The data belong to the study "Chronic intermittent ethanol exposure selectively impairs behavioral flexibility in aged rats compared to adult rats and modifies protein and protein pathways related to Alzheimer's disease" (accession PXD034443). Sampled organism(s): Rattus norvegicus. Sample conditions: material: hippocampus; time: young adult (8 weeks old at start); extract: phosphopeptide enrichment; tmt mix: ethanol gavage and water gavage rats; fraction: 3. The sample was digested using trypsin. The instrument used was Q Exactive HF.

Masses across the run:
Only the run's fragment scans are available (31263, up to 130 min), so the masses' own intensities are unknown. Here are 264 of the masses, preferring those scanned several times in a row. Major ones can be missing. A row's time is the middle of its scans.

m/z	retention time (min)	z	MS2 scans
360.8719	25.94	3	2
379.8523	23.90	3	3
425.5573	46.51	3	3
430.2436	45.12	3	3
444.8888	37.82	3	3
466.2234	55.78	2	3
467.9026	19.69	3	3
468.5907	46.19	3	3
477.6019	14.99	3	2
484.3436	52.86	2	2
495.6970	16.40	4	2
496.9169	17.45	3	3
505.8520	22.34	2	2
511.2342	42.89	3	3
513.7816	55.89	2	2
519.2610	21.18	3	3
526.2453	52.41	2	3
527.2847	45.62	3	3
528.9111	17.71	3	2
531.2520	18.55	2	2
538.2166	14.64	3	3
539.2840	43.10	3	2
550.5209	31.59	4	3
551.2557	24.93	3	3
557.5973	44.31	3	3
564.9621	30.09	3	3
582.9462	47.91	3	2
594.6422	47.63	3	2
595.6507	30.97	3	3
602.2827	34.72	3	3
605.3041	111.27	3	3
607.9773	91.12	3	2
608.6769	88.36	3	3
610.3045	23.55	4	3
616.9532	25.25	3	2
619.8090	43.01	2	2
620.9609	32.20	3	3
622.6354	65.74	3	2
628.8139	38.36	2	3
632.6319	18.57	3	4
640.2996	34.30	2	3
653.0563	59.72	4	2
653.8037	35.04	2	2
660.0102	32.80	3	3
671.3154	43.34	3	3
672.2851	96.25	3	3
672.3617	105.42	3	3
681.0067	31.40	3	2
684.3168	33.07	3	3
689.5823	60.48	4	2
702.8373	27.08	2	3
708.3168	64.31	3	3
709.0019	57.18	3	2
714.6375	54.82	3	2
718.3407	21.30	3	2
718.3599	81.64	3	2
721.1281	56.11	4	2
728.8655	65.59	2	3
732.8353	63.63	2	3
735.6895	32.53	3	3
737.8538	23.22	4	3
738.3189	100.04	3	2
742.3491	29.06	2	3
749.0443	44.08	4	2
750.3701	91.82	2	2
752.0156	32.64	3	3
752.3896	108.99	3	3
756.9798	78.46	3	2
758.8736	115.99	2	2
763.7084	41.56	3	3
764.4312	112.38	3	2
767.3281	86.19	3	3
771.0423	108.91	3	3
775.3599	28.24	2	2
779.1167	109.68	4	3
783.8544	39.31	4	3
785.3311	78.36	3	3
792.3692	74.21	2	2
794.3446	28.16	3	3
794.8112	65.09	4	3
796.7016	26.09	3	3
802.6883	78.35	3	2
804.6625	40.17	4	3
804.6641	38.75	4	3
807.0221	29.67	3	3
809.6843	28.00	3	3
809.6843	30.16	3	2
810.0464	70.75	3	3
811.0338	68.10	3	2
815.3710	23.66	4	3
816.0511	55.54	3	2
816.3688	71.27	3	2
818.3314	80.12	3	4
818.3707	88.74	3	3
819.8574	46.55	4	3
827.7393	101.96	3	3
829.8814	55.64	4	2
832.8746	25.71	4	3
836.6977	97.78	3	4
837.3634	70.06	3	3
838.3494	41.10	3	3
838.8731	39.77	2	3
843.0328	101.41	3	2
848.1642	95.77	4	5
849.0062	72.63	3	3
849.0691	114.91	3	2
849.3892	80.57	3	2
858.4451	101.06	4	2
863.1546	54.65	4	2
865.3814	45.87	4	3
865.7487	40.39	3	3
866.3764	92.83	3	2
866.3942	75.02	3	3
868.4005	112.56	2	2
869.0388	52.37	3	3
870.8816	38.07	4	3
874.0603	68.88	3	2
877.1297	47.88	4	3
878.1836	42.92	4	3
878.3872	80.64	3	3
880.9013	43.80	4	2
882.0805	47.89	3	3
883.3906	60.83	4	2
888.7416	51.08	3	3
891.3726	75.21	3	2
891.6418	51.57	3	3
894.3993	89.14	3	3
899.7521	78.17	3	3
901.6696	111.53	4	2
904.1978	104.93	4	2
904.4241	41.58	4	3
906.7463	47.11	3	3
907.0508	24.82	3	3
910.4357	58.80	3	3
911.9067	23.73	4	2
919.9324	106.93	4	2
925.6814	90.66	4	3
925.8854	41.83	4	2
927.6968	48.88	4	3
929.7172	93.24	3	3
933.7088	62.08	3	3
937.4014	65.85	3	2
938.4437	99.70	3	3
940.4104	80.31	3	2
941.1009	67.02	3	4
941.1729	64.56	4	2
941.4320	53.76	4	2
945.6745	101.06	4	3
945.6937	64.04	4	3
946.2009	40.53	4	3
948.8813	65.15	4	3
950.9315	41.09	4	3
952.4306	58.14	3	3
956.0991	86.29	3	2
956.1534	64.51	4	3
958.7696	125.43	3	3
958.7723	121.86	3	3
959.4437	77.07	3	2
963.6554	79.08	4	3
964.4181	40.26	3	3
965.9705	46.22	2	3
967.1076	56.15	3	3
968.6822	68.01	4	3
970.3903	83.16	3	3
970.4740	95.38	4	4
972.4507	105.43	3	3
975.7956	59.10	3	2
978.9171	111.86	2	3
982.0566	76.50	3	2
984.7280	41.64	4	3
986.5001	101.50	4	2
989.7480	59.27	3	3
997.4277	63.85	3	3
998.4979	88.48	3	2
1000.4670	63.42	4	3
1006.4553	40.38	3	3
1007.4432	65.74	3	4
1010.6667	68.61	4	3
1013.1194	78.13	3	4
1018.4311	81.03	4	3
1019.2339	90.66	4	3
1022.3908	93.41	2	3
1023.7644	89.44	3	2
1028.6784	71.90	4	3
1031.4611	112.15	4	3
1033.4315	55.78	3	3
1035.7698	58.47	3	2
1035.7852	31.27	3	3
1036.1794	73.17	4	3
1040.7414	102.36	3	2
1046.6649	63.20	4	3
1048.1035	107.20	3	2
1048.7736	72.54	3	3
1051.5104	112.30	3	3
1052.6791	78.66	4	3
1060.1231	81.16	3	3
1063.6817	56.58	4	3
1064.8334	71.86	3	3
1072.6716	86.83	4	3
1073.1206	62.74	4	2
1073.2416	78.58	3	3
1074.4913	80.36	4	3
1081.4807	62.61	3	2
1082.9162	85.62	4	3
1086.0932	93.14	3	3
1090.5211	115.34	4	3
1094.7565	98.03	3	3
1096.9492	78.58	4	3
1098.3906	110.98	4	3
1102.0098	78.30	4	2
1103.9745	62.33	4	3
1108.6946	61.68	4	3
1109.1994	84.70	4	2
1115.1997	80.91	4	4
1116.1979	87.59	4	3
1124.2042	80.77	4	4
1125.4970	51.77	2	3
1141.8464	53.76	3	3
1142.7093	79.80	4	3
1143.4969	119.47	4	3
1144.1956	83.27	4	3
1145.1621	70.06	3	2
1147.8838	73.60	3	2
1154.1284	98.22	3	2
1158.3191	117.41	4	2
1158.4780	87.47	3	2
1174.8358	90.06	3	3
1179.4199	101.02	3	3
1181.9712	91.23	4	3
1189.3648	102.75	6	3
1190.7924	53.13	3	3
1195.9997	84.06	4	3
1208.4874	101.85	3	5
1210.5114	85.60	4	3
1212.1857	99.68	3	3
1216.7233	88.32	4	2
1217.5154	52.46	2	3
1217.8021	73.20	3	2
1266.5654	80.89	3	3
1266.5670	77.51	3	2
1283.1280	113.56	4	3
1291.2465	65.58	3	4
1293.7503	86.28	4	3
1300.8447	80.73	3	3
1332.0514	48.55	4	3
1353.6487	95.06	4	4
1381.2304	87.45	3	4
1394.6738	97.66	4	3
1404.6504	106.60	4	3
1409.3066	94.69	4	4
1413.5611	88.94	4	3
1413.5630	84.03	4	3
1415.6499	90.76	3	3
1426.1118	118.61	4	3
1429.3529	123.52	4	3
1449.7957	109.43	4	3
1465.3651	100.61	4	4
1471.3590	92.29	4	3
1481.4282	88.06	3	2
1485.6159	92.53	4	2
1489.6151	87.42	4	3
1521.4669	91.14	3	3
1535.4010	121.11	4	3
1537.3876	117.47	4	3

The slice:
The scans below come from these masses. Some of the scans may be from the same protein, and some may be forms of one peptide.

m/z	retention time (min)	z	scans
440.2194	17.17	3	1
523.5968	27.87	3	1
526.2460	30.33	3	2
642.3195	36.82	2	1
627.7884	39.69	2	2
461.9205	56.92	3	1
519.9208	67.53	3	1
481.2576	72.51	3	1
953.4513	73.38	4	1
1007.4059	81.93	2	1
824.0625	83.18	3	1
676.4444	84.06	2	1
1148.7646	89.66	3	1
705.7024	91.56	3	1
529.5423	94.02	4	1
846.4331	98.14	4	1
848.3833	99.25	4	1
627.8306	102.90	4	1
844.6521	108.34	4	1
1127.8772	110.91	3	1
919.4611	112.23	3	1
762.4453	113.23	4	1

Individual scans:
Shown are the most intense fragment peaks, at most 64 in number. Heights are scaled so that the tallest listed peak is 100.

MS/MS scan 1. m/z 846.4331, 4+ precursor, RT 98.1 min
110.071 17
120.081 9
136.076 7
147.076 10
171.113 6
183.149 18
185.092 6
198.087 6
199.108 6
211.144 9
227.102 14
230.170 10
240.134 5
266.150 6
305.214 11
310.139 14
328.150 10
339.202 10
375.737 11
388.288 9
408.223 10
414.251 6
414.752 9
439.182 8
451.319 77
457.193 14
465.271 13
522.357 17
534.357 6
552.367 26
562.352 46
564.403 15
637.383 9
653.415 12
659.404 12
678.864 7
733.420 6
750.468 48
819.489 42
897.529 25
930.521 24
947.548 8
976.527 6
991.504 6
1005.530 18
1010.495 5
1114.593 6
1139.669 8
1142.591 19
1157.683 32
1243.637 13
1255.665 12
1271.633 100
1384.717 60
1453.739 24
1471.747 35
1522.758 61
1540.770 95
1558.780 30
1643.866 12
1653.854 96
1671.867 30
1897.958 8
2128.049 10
Best hit: [TMTpro]-WIEGTNHEISSIPETEPLQS[Phospho]PTTK[TMTpro], confident, 99%
From: RAP1, GTPase activating protein 1, isoform CRA_a (Rap1gap, A6ITE4)
Peak assignments: H immonium 110.071 | internal PT-CO 171.113 | internal IP-CO 183.149 | internal PT 199.108 | internal IP 211.144 | internal PE 227.102 | tag ion 305.214 | internal PET-H2O 310.139 | internal PET 328.150 | internal PLQ 339.202 | y4++ 375.737 | y1 451.319 | internal PETE 457.193 | y2-H2O 534.357 | y2 552.367 | y3 653.415 | b3 733.420 | y4 750.468 | y5-H3PO4 819.489 | y6-H3PO4 947.548 | b15-NH3++ 991.504 | b6 1005.530 | a7 1114.593 | b7 1142.591 | y8-H3PO4 1157.683 | a8 1243.637 | y8 1255.665 | b8 1271.633 | b9 1384.717 | b10-H2O 1453.739 | b10 1471.747 | b11-H2O 1540.770 | b11 1558.780 | a12 1643.866 | b12-H2O 1653.854 | b12 1671.867 | b14 1897.958 | b16 2128.049

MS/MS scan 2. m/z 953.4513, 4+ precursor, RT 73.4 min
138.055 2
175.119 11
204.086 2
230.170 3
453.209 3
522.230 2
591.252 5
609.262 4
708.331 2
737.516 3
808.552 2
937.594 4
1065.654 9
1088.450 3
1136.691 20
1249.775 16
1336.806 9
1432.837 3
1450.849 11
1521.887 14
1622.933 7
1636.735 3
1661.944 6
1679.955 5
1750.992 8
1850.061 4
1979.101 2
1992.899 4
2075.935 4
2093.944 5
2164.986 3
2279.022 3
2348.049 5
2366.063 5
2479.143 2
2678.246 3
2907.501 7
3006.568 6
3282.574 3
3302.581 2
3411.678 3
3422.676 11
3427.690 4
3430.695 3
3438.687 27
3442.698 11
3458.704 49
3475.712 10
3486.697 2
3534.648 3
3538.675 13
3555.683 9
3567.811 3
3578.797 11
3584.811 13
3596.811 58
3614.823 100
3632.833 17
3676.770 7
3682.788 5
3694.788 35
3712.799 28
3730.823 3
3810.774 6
Best hit: [TMTpro]-K[TMTpro]AEGAALSNATGAVESTSQAGDRGS[Phospho]VSS[Phospho]YDR, tentative, 60%; alternatively [TMTpro]-K[TMTpro]AEGAALSNATGAVESTSQAGDRGS[Phospho]VS[Phospho]SYDR, doubtful, 15%; alternatively [TMTpro]-K[TMTpro]AEGAALSNATGAVES[Phospho]TSQAGDRGSVSS[Phospho]YDR, doubtful, 10%; alternatively [TMTpro]-K[TMTpro]AEGAALSNATGAVESTS[Phospho]QAGDRGSVSS[Phospho]YDR, doubtful, 5%
Too few site-determining ions to place the modification firmly.
From: Protein kinase C and casein kinase substrate in neurons protein 1 (Pacsin1, Q9Z0W5)
Peak assignments (best match): y1 175.119 | y3 453.209 | y4-H3PO4 522.230 | y5-H3PO4 609.262 | y6-H3PO4 708.331 | b1 737.516 | b2 808.552 | b3 937.594 | b5 1065.654 | y9-H3PO4 1088.450 | b6 1136.691 | b7 1249.775 | b8 1336.806 | b9-H2O 1432.837 | b9 1450.849 | b10 1521.887 | b11 1622.933 | b12-H2O 1661.944 | b12 1679.955 | b13 1750.992 | b14 1850.061 | b15 1979.101 | b25-H3PO4 2907.501 | b26-H3PO4 3006.568 | b30-H3PO4 3538.675 | prec 3810.774

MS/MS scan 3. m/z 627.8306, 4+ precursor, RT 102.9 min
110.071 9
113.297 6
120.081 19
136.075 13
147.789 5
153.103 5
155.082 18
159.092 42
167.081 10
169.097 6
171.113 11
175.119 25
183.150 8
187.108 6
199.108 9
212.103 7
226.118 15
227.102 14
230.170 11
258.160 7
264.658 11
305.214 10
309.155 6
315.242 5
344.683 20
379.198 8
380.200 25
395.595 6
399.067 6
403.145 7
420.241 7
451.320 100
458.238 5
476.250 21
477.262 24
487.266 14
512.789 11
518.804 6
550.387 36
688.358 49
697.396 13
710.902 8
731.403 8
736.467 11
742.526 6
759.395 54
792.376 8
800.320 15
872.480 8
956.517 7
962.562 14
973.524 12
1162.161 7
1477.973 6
Best hit: [TMTpro]-DGPNALTPPPTT[Phospho]PEWVK[TMTpro], leaning, 80%; alternatively [TMTpro]-DGPNALTPPPT[Phospho]TPEWVK[TMTpro], doubtful, 15%
Too few site-determining ions to place the modification firmly.
From: Sodium/potassium-transporting ATPase subunit alpha-3 (Atp1a3, P06687) (or a close relative)
Peak assignments (best match): internal GP 155.082 | W immonium 159.092 | internal TP-CO 171.113 | internal TP 199.108 | internal PN 212.103 | internal PE 227.102 | tag ion 305.214 | b1 420.241 | y1 451.320 | b2 477.262 | y2 550.387 | b4 688.358 | a5 731.403 | y3 736.467 | b5 759.395 | b6 872.480 | y5 962.562 | b7 973.524

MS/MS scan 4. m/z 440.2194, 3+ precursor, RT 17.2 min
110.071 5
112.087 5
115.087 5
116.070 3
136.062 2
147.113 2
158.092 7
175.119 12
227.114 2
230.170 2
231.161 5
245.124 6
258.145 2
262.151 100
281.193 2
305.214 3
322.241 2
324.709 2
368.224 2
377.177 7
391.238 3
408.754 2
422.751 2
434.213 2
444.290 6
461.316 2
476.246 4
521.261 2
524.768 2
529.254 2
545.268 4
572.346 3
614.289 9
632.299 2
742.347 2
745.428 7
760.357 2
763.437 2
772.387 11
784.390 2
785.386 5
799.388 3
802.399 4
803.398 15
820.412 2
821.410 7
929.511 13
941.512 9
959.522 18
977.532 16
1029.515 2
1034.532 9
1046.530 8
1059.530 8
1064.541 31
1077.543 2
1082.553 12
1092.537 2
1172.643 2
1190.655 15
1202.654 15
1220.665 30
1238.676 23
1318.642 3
Best hit: [TMTpro]-RQSS[Phospho]VDSR, leaning, 80%; alternatively [TMTpro]-RQS[Phospho]SVDSR, doubtful, 20%
Too few site-determining ions to place the modification firmly.
From: Protein TANC2 (Tanc2, F1LTE0)
Peak assignments (best match): R-NH3 immonium 112.087 | y1-NH3 158.092 | y1 175.119 | b1++ 231.161 | y2-NH3 245.124 | y2 262.151 | tag ion 305.214 | y3 377.177 | b5-H3PO4++ 422.751 | prec-H2O+++ 434.213 | b1 461.316 | y4 476.246 | b6++ 529.254 | y5-H3PO4 545.268 | b2-NH3 572.346 | y6-H3PO4 632.299 | b4-H3PO4 745.428 | y7-H3PO4 760.357 | b6-H3PO4 959.522 | prec 1318.642

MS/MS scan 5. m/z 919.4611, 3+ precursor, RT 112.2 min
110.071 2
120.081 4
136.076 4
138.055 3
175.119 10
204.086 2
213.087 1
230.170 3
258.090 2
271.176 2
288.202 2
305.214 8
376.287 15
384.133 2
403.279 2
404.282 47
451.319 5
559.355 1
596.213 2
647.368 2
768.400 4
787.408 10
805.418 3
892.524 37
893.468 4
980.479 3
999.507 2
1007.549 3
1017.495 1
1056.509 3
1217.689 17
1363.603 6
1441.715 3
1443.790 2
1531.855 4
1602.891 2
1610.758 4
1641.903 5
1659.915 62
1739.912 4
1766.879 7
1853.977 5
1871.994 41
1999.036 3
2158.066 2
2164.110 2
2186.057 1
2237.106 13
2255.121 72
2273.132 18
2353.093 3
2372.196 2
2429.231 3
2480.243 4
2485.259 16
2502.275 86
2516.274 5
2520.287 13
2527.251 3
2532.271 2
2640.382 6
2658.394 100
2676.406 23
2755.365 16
Best hit: [TMTpro]-VPC[Carbamidomethyl]GS[Phospho]PDGAASRPLDGYISALLR, confident, 99%
From: Dishevelled-binding antagonist of beta-catenin 3 (Dact3, M0R4J7)
Peak assignments: Y immonium 136.076 | y1 175.119 | internal PD 213.087 | internal PC[Carbamidomethyl] 258.090 | y2-NH3 271.176 | y2 288.202 | tag ion 305.214 | a1 376.287 | b1 404.282 | y5 559.355 | b5-H3PO4 787.408 | y8 892.524 | y9 1007.549 | b8-H3PO4 1056.509 | y11 1217.689 | b12-H3PO4 1441.715 | y13-NH3 1443.790 | y14 1531.855 | y15 1602.891 | y16-H2O 1641.903 | y16 1659.915 | b15-H3PO4 1766.879 | y18-H2O 1853.977 | y18 1871.994 | y21-H3PO4 2158.066 | y22-H3PO4 2255.121 | y22 2353.093

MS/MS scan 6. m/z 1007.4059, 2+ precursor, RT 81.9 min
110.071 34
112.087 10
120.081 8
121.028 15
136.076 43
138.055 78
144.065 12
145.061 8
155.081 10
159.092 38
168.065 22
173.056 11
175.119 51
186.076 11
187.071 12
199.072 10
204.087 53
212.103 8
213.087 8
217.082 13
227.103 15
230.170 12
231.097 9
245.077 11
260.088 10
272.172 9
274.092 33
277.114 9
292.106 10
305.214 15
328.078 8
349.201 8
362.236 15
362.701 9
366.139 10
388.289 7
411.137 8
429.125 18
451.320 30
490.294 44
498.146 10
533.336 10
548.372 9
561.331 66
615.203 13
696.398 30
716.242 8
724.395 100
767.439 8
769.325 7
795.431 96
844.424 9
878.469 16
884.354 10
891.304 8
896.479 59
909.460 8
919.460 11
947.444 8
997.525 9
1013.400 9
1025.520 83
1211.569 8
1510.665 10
Best hit: [TMTpro]-GQAYATEWS[Phospho]DDESGN, fairly confident, 95%
From: Protein kinase C and casein kinase substrate in neurons protein 1 (Pacsin1, Q9Z0W5)
Peak assignments: Y immonium 136.076 | internal SG 145.061 | W immonium 159.092 | y2-NH3 173.056 | internal ES-H2O 199.072 | internal TE-H2O 213.087 | internal ES 217.082 | internal TE 231.097 | internal DE 245.077 | y3-NH3 260.088 | y3 277.114 | tag ion 305.214 | b1 362.236 | b2 490.294 | a3 533.336 | b3 561.331 | a4 696.398 | b4 724.395 | a5 767.439 | b5 795.431 | b6-H2O 878.469 | y8-H3PO4 891.304 | b6 896.479 | a7 997.525 | b7 1025.520 | b11-H3PO4 1510.665

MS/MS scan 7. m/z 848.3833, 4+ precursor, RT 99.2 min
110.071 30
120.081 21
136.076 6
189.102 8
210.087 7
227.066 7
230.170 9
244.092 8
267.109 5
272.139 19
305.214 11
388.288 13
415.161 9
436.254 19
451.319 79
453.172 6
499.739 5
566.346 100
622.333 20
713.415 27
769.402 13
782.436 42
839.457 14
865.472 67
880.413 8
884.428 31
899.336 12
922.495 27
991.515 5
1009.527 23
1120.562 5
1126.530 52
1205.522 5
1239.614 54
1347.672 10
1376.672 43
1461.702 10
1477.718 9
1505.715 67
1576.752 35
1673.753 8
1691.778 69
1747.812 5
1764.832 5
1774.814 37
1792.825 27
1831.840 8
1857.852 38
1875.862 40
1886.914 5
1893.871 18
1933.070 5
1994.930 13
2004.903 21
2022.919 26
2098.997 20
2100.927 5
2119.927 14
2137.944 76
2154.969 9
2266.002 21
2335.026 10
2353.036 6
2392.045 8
Best hit: [TMTpro]-MWFDNQIHEADTTEDQSGTS[Phospho]FDK[TMTpro], confident, 98%
From: Sodium/potassium-transporting ATPase subunit alpha-3 (Atp1a3, P06687)
Peak assignments: H immonium 110.071 | F immonium 120.081 | internal DQ 244.092 | internal HE 267.109 | tag ion 305.214 | b1 436.254 | y1 451.319 | internal HEAD 453.172 | y2 566.346 | b2 622.333 | y3 713.415 | b3 769.402 | y4-H3PO4 782.436 | y4 880.413 | b4 884.428 | b6 1126.530 | b18++ 1205.522 | b7 1239.614 | b8 1376.672 | a9 1477.718 | b9 1505.715 | b10 1576.752 | b11 1691.778 | a12 1764.832 | b12-H2O 1774.814 | b12 1792.825 | b13-H2O 1875.862 | b13 1893.871 | a14 1994.930 | b14-H2O 2004.903 | b14 2022.919 | b15-H2O 2119.927 | b15 2137.944 | b16 2266.002 | b17-H2O 2335.026 | b17 2353.036 | b18-H2O 2392.045

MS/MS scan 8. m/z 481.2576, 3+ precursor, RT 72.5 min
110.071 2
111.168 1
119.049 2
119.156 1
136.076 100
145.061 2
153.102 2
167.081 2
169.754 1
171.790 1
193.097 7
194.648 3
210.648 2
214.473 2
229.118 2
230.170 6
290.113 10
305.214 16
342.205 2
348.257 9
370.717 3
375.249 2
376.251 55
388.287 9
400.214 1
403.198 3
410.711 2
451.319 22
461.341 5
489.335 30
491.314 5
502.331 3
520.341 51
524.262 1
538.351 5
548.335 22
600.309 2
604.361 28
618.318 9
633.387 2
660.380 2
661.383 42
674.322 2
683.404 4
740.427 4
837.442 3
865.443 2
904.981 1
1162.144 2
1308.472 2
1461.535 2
Best hit: [TMTpro]-ALDGYS[Phospho]K[TMTpro], confident, 99%
From: AP-2 complex subunit alpha-2 (Ap2a2, P18484)
Peak assignments: Y immonium 136.076 | internal LD 229.118 | tag ion 305.214 | y3-H3PO4++ 342.205 | a1 348.257 | y4-H3PO4++ 370.717 | b1 376.251 | y1 451.319 | a2 461.341 | b2 489.335 | y2-H3PO4 520.341 | y2-H2O 600.309 | b3 604.361 | y2 618.318 | a4 633.387 | b4 661.383 | y3-H3PO4 683.404 | y4-H3PO4 740.427

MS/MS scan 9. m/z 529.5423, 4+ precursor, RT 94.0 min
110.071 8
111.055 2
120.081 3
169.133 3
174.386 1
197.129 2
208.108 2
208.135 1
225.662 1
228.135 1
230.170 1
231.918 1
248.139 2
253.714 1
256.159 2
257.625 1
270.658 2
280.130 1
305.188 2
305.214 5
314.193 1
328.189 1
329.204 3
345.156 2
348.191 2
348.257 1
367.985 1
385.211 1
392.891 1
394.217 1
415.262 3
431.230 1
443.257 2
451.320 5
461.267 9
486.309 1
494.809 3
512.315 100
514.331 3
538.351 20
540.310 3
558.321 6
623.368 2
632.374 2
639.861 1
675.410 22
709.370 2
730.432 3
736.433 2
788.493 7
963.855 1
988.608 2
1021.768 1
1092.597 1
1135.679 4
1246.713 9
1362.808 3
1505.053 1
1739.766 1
Best hit: [TMTpro]-SS[Phospho]PPVQFSLLHSK[TMTpro], fairly confident, 85%; alternatively [TMTpro]-S[Phospho]SPPVQFSLLHSK[TMTpro], doubtful, 15%
Too few site-determining ions to place the modification firmly.
From: a variant or close relative of AP-2 complex subunit alpha-2 (Ap2a2, P18484)
Peak assignments (best match): H immonium 110.071 | F immonium 120.081 | tag ion 305.214 | y3-H2O++ 329.204 | internal FSL 348.191 | y1 451.320 | b2-H3PO4 461.267 | y6++ 494.809 | y2 538.351 | b3-H3PO4 558.321 | y8-H2O++ 623.368 | y8++ 632.374 | y3 675.410 | y10++ 730.432 | y4 788.493 | y6 988.608 | y7 1135.679 | y8-NH3 1246.713 | y9 1362.808

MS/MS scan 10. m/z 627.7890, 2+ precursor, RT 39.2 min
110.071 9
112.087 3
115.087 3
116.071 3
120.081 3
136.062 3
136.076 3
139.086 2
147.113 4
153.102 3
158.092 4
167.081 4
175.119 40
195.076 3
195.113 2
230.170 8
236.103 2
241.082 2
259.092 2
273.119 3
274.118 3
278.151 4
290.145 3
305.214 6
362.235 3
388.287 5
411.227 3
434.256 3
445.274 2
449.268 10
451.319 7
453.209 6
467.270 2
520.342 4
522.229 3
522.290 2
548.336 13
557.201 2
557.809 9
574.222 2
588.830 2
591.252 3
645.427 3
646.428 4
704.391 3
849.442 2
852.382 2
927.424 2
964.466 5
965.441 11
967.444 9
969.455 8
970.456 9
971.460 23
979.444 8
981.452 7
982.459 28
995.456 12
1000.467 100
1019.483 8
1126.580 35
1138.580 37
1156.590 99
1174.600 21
Best hit: [TMTpro]-GSVSS[Phospho]YDR, leaning, 80%; alternatively [TMTpro]-GSVS[Phospho]SYDR, doubtful, 20%
Too few site-determining ions to place the modification firmly.
From: Protein kinase C and casein kinase substrate in neurons protein 1 (Pacsin1, Q9Z0W5)
Peak assignments (best match): R-NH3 immonium 112.087 | Y immonium 136.076 | y1-NH3 158.092 | y1 175.119 | y2-NH3 273.119 | y2 290.145 | tag ion 305.214 | b1 362.235 | b2 449.268 | y3 453.209 | a3 520.342 | y4-H3PO4 522.229 | b3 548.336 | b5-H3PO4 704.391

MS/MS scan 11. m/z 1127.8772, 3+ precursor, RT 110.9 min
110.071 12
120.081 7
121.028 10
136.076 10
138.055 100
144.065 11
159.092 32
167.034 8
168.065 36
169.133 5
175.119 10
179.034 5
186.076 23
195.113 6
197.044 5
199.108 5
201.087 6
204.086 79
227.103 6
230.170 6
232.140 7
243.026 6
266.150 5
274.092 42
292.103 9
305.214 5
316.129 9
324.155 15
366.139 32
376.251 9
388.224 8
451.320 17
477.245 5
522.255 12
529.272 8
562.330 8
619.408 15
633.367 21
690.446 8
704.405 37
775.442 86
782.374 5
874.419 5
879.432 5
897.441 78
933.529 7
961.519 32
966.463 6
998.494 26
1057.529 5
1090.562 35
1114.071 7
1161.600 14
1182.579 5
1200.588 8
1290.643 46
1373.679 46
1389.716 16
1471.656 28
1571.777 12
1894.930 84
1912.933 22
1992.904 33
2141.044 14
Best hit: [TMTpro]-AWAAAWEAEVPPEPTPPAAAS[Phospho]PPSSPAEGR, fairly confident, 95%
From: Dishevelled-binding antagonist of beta-catenin 3 (Dact3, M0R4J7)
Peak assignments: W immonium 159.092 | y1 175.119 | internal PP 195.113 | internal PT 199.108 | internal EA 201.087 | internal PE 227.103 | y2 232.140 | internal PPA 266.150 | tag ion 305.214 | internal WE 316.129 | internal PPE 324.155 | b1 376.251 | internal PPEPT 522.255 | y5 529.272 | b2 562.330 | b3 633.367 | b4 704.405 | b5 775.442 | y8-H2O 782.374 | y9-H2O 879.432 | y9 897.441 | a6 933.529 | b6 961.519 | y10-H3PO4 966.463 | b7 1090.562 | b8 1161.600 | b9 1290.643 | y15-H3PO4 1373.679 | b10 1389.716 | y15 1471.656 | y17-H3PO4 1571.777 | y20-H3PO4 1894.930 | y20 1992.904

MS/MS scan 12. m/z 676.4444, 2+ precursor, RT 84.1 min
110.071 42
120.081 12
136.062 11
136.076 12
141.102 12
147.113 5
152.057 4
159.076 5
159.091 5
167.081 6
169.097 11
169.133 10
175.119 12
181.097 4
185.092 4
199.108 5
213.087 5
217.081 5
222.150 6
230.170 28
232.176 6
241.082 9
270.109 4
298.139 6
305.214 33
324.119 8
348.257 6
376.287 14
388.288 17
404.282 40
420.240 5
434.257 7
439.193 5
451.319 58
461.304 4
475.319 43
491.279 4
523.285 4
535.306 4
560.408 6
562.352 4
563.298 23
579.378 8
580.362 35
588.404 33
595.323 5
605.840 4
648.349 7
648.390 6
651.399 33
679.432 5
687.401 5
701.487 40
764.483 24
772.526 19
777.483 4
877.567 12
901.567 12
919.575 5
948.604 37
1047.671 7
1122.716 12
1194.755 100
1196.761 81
Best hit: [TMTpro]-VAILAEK[TMTpro], confident, 99%
From: AP-2 complex subunit alpha-2 (Ap2a2, P18484)
Peak assignments: tag ion 305.214 | a1 376.287 | b1 404.282 | y1 451.319 | b2 475.319 | a3 560.408 | y2-H2O 562.352 | y2 580.362 | b3 588.404 | y3 651.399 | b4 701.487 | y4 764.483 | b5 772.526 | y5 877.567 | b6 901.567 | y6 948.604

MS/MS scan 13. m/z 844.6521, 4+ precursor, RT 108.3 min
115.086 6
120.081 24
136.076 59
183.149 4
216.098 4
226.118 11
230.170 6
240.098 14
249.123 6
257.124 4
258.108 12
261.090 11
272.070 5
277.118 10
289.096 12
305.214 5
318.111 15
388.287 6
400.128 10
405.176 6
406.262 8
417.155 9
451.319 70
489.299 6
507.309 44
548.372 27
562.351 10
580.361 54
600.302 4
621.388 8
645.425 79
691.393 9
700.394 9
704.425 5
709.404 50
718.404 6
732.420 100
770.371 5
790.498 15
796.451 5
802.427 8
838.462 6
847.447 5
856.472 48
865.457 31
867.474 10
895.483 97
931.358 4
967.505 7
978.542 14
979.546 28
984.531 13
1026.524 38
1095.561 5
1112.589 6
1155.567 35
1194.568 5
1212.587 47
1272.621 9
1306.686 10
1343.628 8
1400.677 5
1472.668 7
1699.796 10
Best hit: [TMTpro]-TTPQYMEGMEQVFEQC[Carbamidomethyl]QQFEEK[TMTpro], confident, 99%
From: Protein kinase C and casein kinase substrate in neurons protein 1 (Pacsin1, Q9Z0W5)
Peak assignments: F immonium 120.081 | Y immonium 136.076 | internal PQ 226.118 | internal EQ-H2O 240.098 | internal FE-CO 249.123 | internal QQ 257.124 | internal EQ 258.108 | internal ME 261.090 | internal FE 277.118 | internal QC[Carbamidomethyl] 289.096 | tag ion 305.214 | internal MEG 318.111 | internal FEQ 405.176 | b1 406.262 | internal QC[Carbamidomethyl]Q 417.155 | y1 451.319 | b2-H2O 489.299 | b2 507.309 | y2-H2O 562.351 | y2 580.361 | y3-H2O 691.393 | a4 704.425 | y3 709.404 | b4 732.420 | y4-H2O 838.462 | y4 856.472 | b5 895.483 | y5-NH3 967.505 | y5 984.531 | b6 1026.524 | y6-NH3 1095.561 | y6 1112.589 | b7 1155.567 | b8-H2O 1194.568 | b8 1212.587 | y7 1272.621 | b9 1343.628 | y8 1400.677 | b10 1472.668 | b12 1699.796

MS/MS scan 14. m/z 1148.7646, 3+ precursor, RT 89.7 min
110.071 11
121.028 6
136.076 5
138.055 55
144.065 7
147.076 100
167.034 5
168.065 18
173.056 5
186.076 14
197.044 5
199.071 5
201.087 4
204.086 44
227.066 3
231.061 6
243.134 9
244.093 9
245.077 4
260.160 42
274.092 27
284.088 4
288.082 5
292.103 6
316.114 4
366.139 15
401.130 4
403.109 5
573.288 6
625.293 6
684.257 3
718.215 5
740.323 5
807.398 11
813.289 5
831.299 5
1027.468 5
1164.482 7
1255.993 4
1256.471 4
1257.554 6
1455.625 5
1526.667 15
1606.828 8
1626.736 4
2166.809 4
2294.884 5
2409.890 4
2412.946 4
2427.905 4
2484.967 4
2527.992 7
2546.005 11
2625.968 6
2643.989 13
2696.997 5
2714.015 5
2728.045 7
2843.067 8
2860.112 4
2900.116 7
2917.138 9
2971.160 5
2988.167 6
Best hit: none found

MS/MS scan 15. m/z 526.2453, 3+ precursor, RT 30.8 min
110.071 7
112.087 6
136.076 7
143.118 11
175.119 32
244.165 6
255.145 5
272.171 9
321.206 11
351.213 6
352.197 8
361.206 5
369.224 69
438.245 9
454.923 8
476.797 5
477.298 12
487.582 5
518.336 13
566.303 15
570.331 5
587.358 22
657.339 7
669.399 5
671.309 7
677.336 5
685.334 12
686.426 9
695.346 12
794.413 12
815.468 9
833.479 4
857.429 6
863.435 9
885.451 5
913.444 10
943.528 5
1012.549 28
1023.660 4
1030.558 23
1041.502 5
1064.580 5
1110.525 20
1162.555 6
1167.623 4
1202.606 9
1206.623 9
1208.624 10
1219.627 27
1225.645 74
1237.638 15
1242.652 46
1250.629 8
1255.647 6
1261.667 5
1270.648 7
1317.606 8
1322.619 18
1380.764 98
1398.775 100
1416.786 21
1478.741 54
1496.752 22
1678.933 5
Best hit: [TMTpro]-GRS[Phospho]VEQS[Phospho]PPR, confident, 99%
From: Dishevelled-binding antagonist of beta-catenin 3 (Dact3, M0R4J7)
Peak assignments: R-NH3 immonium 112.087 | y1 175.119 | y2-NH3 255.145 | y2 272.171 | y3-H2O 351.213 | y3-NH3 352.197 | y3 369.224 | y4-H3PO4 438.245 | b2 518.336 | y5-H3PO4 566.303 | b3-H3PO4 587.358 | a3 657.339 | b3 685.334 | b4-H3PO4 686.426 | y6-H3PO4 695.346 | y7-H3PO4 794.413 | b5-H3PO4 815.468 | a5 885.451 | b5 913.444 | b6-H3PO4 943.528 | b6 1041.502 | b7-H3PO4 1110.525

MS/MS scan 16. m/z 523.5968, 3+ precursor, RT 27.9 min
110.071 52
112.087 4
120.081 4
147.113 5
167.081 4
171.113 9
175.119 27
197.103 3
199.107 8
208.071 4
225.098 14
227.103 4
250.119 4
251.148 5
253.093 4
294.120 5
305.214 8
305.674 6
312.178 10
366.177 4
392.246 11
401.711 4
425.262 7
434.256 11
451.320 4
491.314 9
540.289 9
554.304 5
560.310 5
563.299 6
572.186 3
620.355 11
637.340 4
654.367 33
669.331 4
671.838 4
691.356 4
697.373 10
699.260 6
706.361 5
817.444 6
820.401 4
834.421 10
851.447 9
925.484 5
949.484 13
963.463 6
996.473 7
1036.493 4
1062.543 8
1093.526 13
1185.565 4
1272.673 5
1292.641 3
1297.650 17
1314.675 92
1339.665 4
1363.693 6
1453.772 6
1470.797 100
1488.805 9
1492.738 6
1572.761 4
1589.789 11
Best hit: [TMTpro]-SVEQS[Phospho]PPRER, confident, 99%
From: Dishevelled-binding antagonist of beta-catenin 3 (Dact3, M0R4J7)
Peak assignments: R-NH3 immonium 112.087 | y1 175.119 | tag ion 305.214 | b1 392.246 | b2 491.314 | y4-NH3 540.289 | b3 620.355 | y5-NH3 637.340 | y5 654.367 | b5-H3PO4 817.444 | y7-H3PO4 851.447

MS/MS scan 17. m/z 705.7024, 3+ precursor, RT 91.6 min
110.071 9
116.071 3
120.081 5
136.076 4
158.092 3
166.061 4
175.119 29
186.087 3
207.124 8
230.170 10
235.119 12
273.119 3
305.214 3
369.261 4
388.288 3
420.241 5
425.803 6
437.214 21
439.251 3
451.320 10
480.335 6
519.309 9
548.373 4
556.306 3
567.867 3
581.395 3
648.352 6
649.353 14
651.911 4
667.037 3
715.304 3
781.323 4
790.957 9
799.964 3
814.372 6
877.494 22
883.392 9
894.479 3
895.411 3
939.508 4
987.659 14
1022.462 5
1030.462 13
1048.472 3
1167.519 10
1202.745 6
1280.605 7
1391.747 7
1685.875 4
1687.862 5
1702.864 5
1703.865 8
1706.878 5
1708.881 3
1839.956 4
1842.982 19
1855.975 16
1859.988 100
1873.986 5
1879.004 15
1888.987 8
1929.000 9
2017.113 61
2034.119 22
Best hit: [TMTpro]-K[TMTpro]LHFS[Phospho]VYDFDR, confident, 99%
From: Synaptotagmin-3 (Syt3, P40748) (or a close relative)
Peak assignments: H immonium 110.071 | F immonium 120.081 | Y immonium 136.076 | y1-NH3 158.092 | y1 175.119 | y2-NH3 273.119 | tag ion 305.214 | b1++ 369.261 | b2++ 425.803 | y3 437.214 | b4++ 567.867 | b6-H3PO4++ 651.911 | y5 715.304 | b8-H3PO4++ 790.957 | y6 814.372 | y7-H3PO4 883.392 | b3 987.659 | y8-H3PO4 1030.462 | y9-H3PO4 1167.519 | y10-H3PO4 1280.605

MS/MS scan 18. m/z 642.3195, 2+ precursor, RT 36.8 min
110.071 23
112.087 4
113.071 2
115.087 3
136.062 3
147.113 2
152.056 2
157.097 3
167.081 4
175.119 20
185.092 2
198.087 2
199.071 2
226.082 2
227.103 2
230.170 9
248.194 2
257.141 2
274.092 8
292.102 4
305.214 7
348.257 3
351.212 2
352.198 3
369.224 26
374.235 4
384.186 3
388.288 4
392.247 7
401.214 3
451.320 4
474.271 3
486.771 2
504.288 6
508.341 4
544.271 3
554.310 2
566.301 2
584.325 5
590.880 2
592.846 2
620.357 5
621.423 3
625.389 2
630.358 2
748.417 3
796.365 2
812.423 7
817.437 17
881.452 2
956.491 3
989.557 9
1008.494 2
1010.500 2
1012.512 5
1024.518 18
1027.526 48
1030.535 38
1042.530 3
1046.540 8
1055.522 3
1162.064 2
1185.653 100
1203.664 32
Relative to scan 16, this peptide measures about 285.14 Da lighter. The peaks in common include scan 16's b1, b3 and y1. Moved by the same mass: scan 16's y5 to 369.224 (y3 here).
Best hit: [TMTpro]-SVEQS[Phospho]PPR, leaning, 70%
From: Dishevelled-binding antagonist of beta-catenin 3 (Dact3, M0R4J7), if the peptide is right
Peak assignments: R-NH3 immonium 112.087 | y1 175.119 | tag ion 305.214 | y3-H2O 351.212 | y3-NH3 352.198 | y3 369.224 | b1 392.247 | y5-H3PO4 566.301 | b3 620.357 | b4 748.417 | b5-H3PO4 817.437

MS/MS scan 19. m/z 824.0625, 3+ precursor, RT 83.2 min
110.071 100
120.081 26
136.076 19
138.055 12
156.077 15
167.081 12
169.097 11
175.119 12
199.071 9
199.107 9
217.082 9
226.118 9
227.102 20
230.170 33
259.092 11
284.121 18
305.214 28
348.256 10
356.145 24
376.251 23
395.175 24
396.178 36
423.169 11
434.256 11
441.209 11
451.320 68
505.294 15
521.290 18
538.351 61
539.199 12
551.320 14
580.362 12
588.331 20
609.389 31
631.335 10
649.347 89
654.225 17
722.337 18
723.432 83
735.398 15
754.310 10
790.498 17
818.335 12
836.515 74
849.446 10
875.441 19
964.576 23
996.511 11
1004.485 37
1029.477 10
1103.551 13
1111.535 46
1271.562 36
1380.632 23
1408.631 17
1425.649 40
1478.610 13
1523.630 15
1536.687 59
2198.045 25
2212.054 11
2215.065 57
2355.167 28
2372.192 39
Best hit: [TMTpro]-AET[Phospho]FGGFDC[Carbamidomethyl]HQLNASK[TMTpro], confident, 99%
From: A-kinase anchor protein 13 (Akap13, F1M3G7)
Peak assignments: H immonium 110.071 | F immonium 120.081 | tag ion 305.214 | a1 348.256 | b1 376.251 | y1 451.320 | b2 505.294 | y2 538.351 | y7++ 551.320 | b3-H3PO4 588.331 | y3 609.389 | y8++ 631.335 | y4 723.432 | b4-H3PO4 735.398 | y5 836.515 | b6-H3PO4 849.446 | y6 964.576 | b7-H3PO4 996.511 | b8-H3PO4 1111.535 | b9-H3PO4 1271.562 | b10-H3PO4 1408.631 | b11-H3PO4 1536.687

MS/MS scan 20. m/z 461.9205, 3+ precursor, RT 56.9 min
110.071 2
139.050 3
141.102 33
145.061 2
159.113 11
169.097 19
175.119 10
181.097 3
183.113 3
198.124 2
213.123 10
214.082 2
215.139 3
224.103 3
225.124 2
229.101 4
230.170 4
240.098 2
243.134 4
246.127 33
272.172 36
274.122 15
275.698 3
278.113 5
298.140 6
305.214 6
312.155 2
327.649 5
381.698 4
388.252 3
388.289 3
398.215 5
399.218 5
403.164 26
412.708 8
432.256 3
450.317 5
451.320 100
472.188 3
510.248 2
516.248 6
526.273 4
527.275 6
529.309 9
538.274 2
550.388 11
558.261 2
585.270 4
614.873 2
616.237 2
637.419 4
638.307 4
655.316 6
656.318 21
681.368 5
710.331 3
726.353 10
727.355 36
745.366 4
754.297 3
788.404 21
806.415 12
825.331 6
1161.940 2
Best hit: C[Carbamidomethyl]IELSSGSVK[TMTpro], confident, 99%
From: Sodium/potassium-transporting ATPase subunit alpha-3 (Atp1a3, P06687)
Peak assignments: a2 246.127 | b2 274.122 | y2++ 275.698 | tag ion 305.214 | b3 403.164 | y1 451.320 | b4 516.248 | y2 550.388 | b5-H2O 585.270 | y3 637.419

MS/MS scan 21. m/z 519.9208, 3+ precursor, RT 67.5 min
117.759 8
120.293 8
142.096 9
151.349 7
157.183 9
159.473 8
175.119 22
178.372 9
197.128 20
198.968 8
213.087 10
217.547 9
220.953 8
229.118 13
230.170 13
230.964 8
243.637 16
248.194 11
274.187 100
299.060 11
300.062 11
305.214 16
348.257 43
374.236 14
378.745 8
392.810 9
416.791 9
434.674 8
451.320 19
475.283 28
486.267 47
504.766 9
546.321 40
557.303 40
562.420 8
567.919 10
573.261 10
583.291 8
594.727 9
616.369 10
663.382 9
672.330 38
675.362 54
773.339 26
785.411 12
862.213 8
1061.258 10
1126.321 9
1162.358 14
Best hit: [TMTpro]-S[Phospho]TAEIDAPDVR, fairly confident, 90%; alternatively [TMTpro]-ST[Phospho]AEIDAPDVR, doubtful, 10%
Too few site-determining ions to place the modification firmly.
From: Dishevelled-binding antagonist of beta-catenin 3 (Dact3, M0R4J7)
Peak assignments (best match): y1 175.119 | internal PD 213.087 | internal ID 229.118 | y4++ 243.637 | y2 274.187 | tag ion 305.214 | b2-H3PO4 475.283 | y4 486.267 | b3-H3PO4 546.321 | y5 557.303 | b2 573.261 | y6 672.330 | b4-H3PO4 675.362 | b4 773.339 | y7 785.411

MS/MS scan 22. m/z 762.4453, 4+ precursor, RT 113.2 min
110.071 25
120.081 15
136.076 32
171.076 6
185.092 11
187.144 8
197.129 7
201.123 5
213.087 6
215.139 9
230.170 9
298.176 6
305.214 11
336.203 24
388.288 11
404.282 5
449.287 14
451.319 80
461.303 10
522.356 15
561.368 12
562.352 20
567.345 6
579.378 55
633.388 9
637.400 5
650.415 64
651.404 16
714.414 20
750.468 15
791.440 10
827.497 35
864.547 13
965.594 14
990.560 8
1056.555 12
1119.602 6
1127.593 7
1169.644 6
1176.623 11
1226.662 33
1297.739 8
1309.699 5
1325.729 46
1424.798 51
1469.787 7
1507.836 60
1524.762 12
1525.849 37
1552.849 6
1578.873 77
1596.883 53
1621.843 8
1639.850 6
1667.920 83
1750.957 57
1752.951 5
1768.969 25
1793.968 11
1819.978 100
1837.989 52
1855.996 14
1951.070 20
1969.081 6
Best hit: VVHLLNDQHLGVVTAATSLITTLAQK[TMTpro], confident, 99%
From: AP-2 complex subunit alpha-2 (Ap2a2, P18484)
Peak assignments: H immonium 110.071 | internal IT-CO 187.144 | internal IT-H2O 197.129 | internal VT 201.123 | internal IT 215.139 | tag ion 305.214 | b3 336.203 | b4 449.287 | y1 451.319 | y2-H2O 561.368 | y2-NH3 562.352 | y2 579.378 | y3-NH3 633.388 | y3 650.415 | b7 791.440 | y5 864.547 | y6 965.594 | b9 1056.555 | b10 1169.644 | b11 1226.662 | a12 1297.739 | b12 1325.729 | b13 1424.798 | b14-H2O 1507.836 | b14 1525.849 | b15-H2O 1578.873 | b15 1596.883 | b16 1667.920 | b17-H2O 1750.957 | b17 1768.969 | b18-H2O 1837.989 | b18 1855.996 | b19-H2O 1951.070 | b19 1969.081

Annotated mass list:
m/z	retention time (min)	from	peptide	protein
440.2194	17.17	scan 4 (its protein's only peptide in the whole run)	[TMTpro]-RQSS[Phospho]VDSR (site uncertain)	Tanc2 (rests on one peptide)
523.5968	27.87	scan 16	[TMTpro]-SVEQS[Phospho]PPRER	Dact3
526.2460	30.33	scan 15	[TMTpro]-GRS[Phospho]VEQS[Phospho]PPR	Dact3
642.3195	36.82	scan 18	[TMTpro]-SVEQS[Phospho]PPR (uncertain)	Dact3, if the peptide is right
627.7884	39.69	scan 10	[TMTpro]-GSVSS[Phospho]YDR (site uncertain)	Pacsin1
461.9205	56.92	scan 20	C[Carbamidomethyl]IELSSGSVK[TMTpro]	Atp1a3
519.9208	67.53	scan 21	[TMTpro]-S[Phospho]TAEIDAPDVR (site uncertain)	Dact3
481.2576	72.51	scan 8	[TMTpro]-ALDGYS[Phospho]K[TMTpro]	Ap2a2
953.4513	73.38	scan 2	[TMTpro]-K[TMTpro]AEGAALSNATGAVESTSQAGDRGS[Phospho]VSS[Phospho]YDR (site uncertain)	Pacsin1
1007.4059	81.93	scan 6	[TMTpro]-GQAYATEWS[Phospho]DDESGN	Pacsin1
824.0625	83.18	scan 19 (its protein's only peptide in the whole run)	[TMTpro]-AET[Phospho]FGGFDC[Carbamidomethyl]HQLNASK[TMTpro]	Akap13 (rests on one peptide)
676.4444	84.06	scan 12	[TMTpro]-VAILAEK[TMTpro]	Ap2a2
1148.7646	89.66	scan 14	unknown	-
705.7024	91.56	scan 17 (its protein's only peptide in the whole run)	[TMTpro]-K[TMTpro]LHFS[Phospho]VYDFDR	Syt3 (or a close relative) (rests on one peptide)
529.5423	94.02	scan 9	[TMTpro]-SS[Phospho]PPVQFSLLHSK[TMTpro] (site uncertain)	a variant or close relative of Ap2a2
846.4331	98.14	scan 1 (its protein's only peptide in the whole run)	[TMTpro]-WIEGTNHEISSIPETEPLQS[Phospho]PTTK[TMTpro]	Rap1gap (rests on one peptide)
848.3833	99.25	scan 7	[TMTpro]-MWFDNQIHEADTTEDQSGTS[Phospho]FDK[TMTpro]	Atp1a3
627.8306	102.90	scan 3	[TMTpro]-DGPNALTPPPTT[Phospho]PEWVK[TMTpro] (site uncertain)	Atp1a3 (or a close relative)
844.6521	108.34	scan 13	[TMTpro]-TTPQYMEGMEQVFEQC[Carbamidomethyl]QQFEEK[TMTpro]	Pacsin1
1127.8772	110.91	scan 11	[TMTpro]-AWAAAWEAEVPPEPTPPAAAS[Phospho]PPSSPAEGR	Dact3
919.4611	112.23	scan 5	[TMTpro]-VPC[Carbamidomethyl]GS[Phospho]PDGAASRPLDGYISALLR	Dact3
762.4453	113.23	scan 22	VVHLLNDQHLGVVTAATSLITTLAQK[TMTpro]	Ap2a2

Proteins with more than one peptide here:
- Scans 2, 6, 10 and 13: 4 peptides of Protein kinase C and casein kinase substrate in neurons protein 1 (Pacsin1, Q9Z0W5). These scans cover residues 216-237 and 319-364 of its 441 residues.
- Scans 3, 7 and 20: 3 peptides of Sodium/potassium-transporting ATPase subunit alpha-3 (Atp1a3, P06687). These scans cover residues 65-81, 381-403 and 449-458 of its 1013 residues. 1 of the peptides could also come from a close relative.
- Scans 5, 11, 15, 16 and 21: 5 peptides of Dishevelled-binding antagonist of beta-catenin 3 (Dact3, M0R4J7). These scans cover residues 287-309, 361-390, 422-433 and 510-520 of its 672 residues. Scan 18 may belong here too.
- Scans 8, 9, 12 and 22: 4 peptides of AP-2 complex subunit alpha-2 (Ap2a2, P18484) or of its close relatives.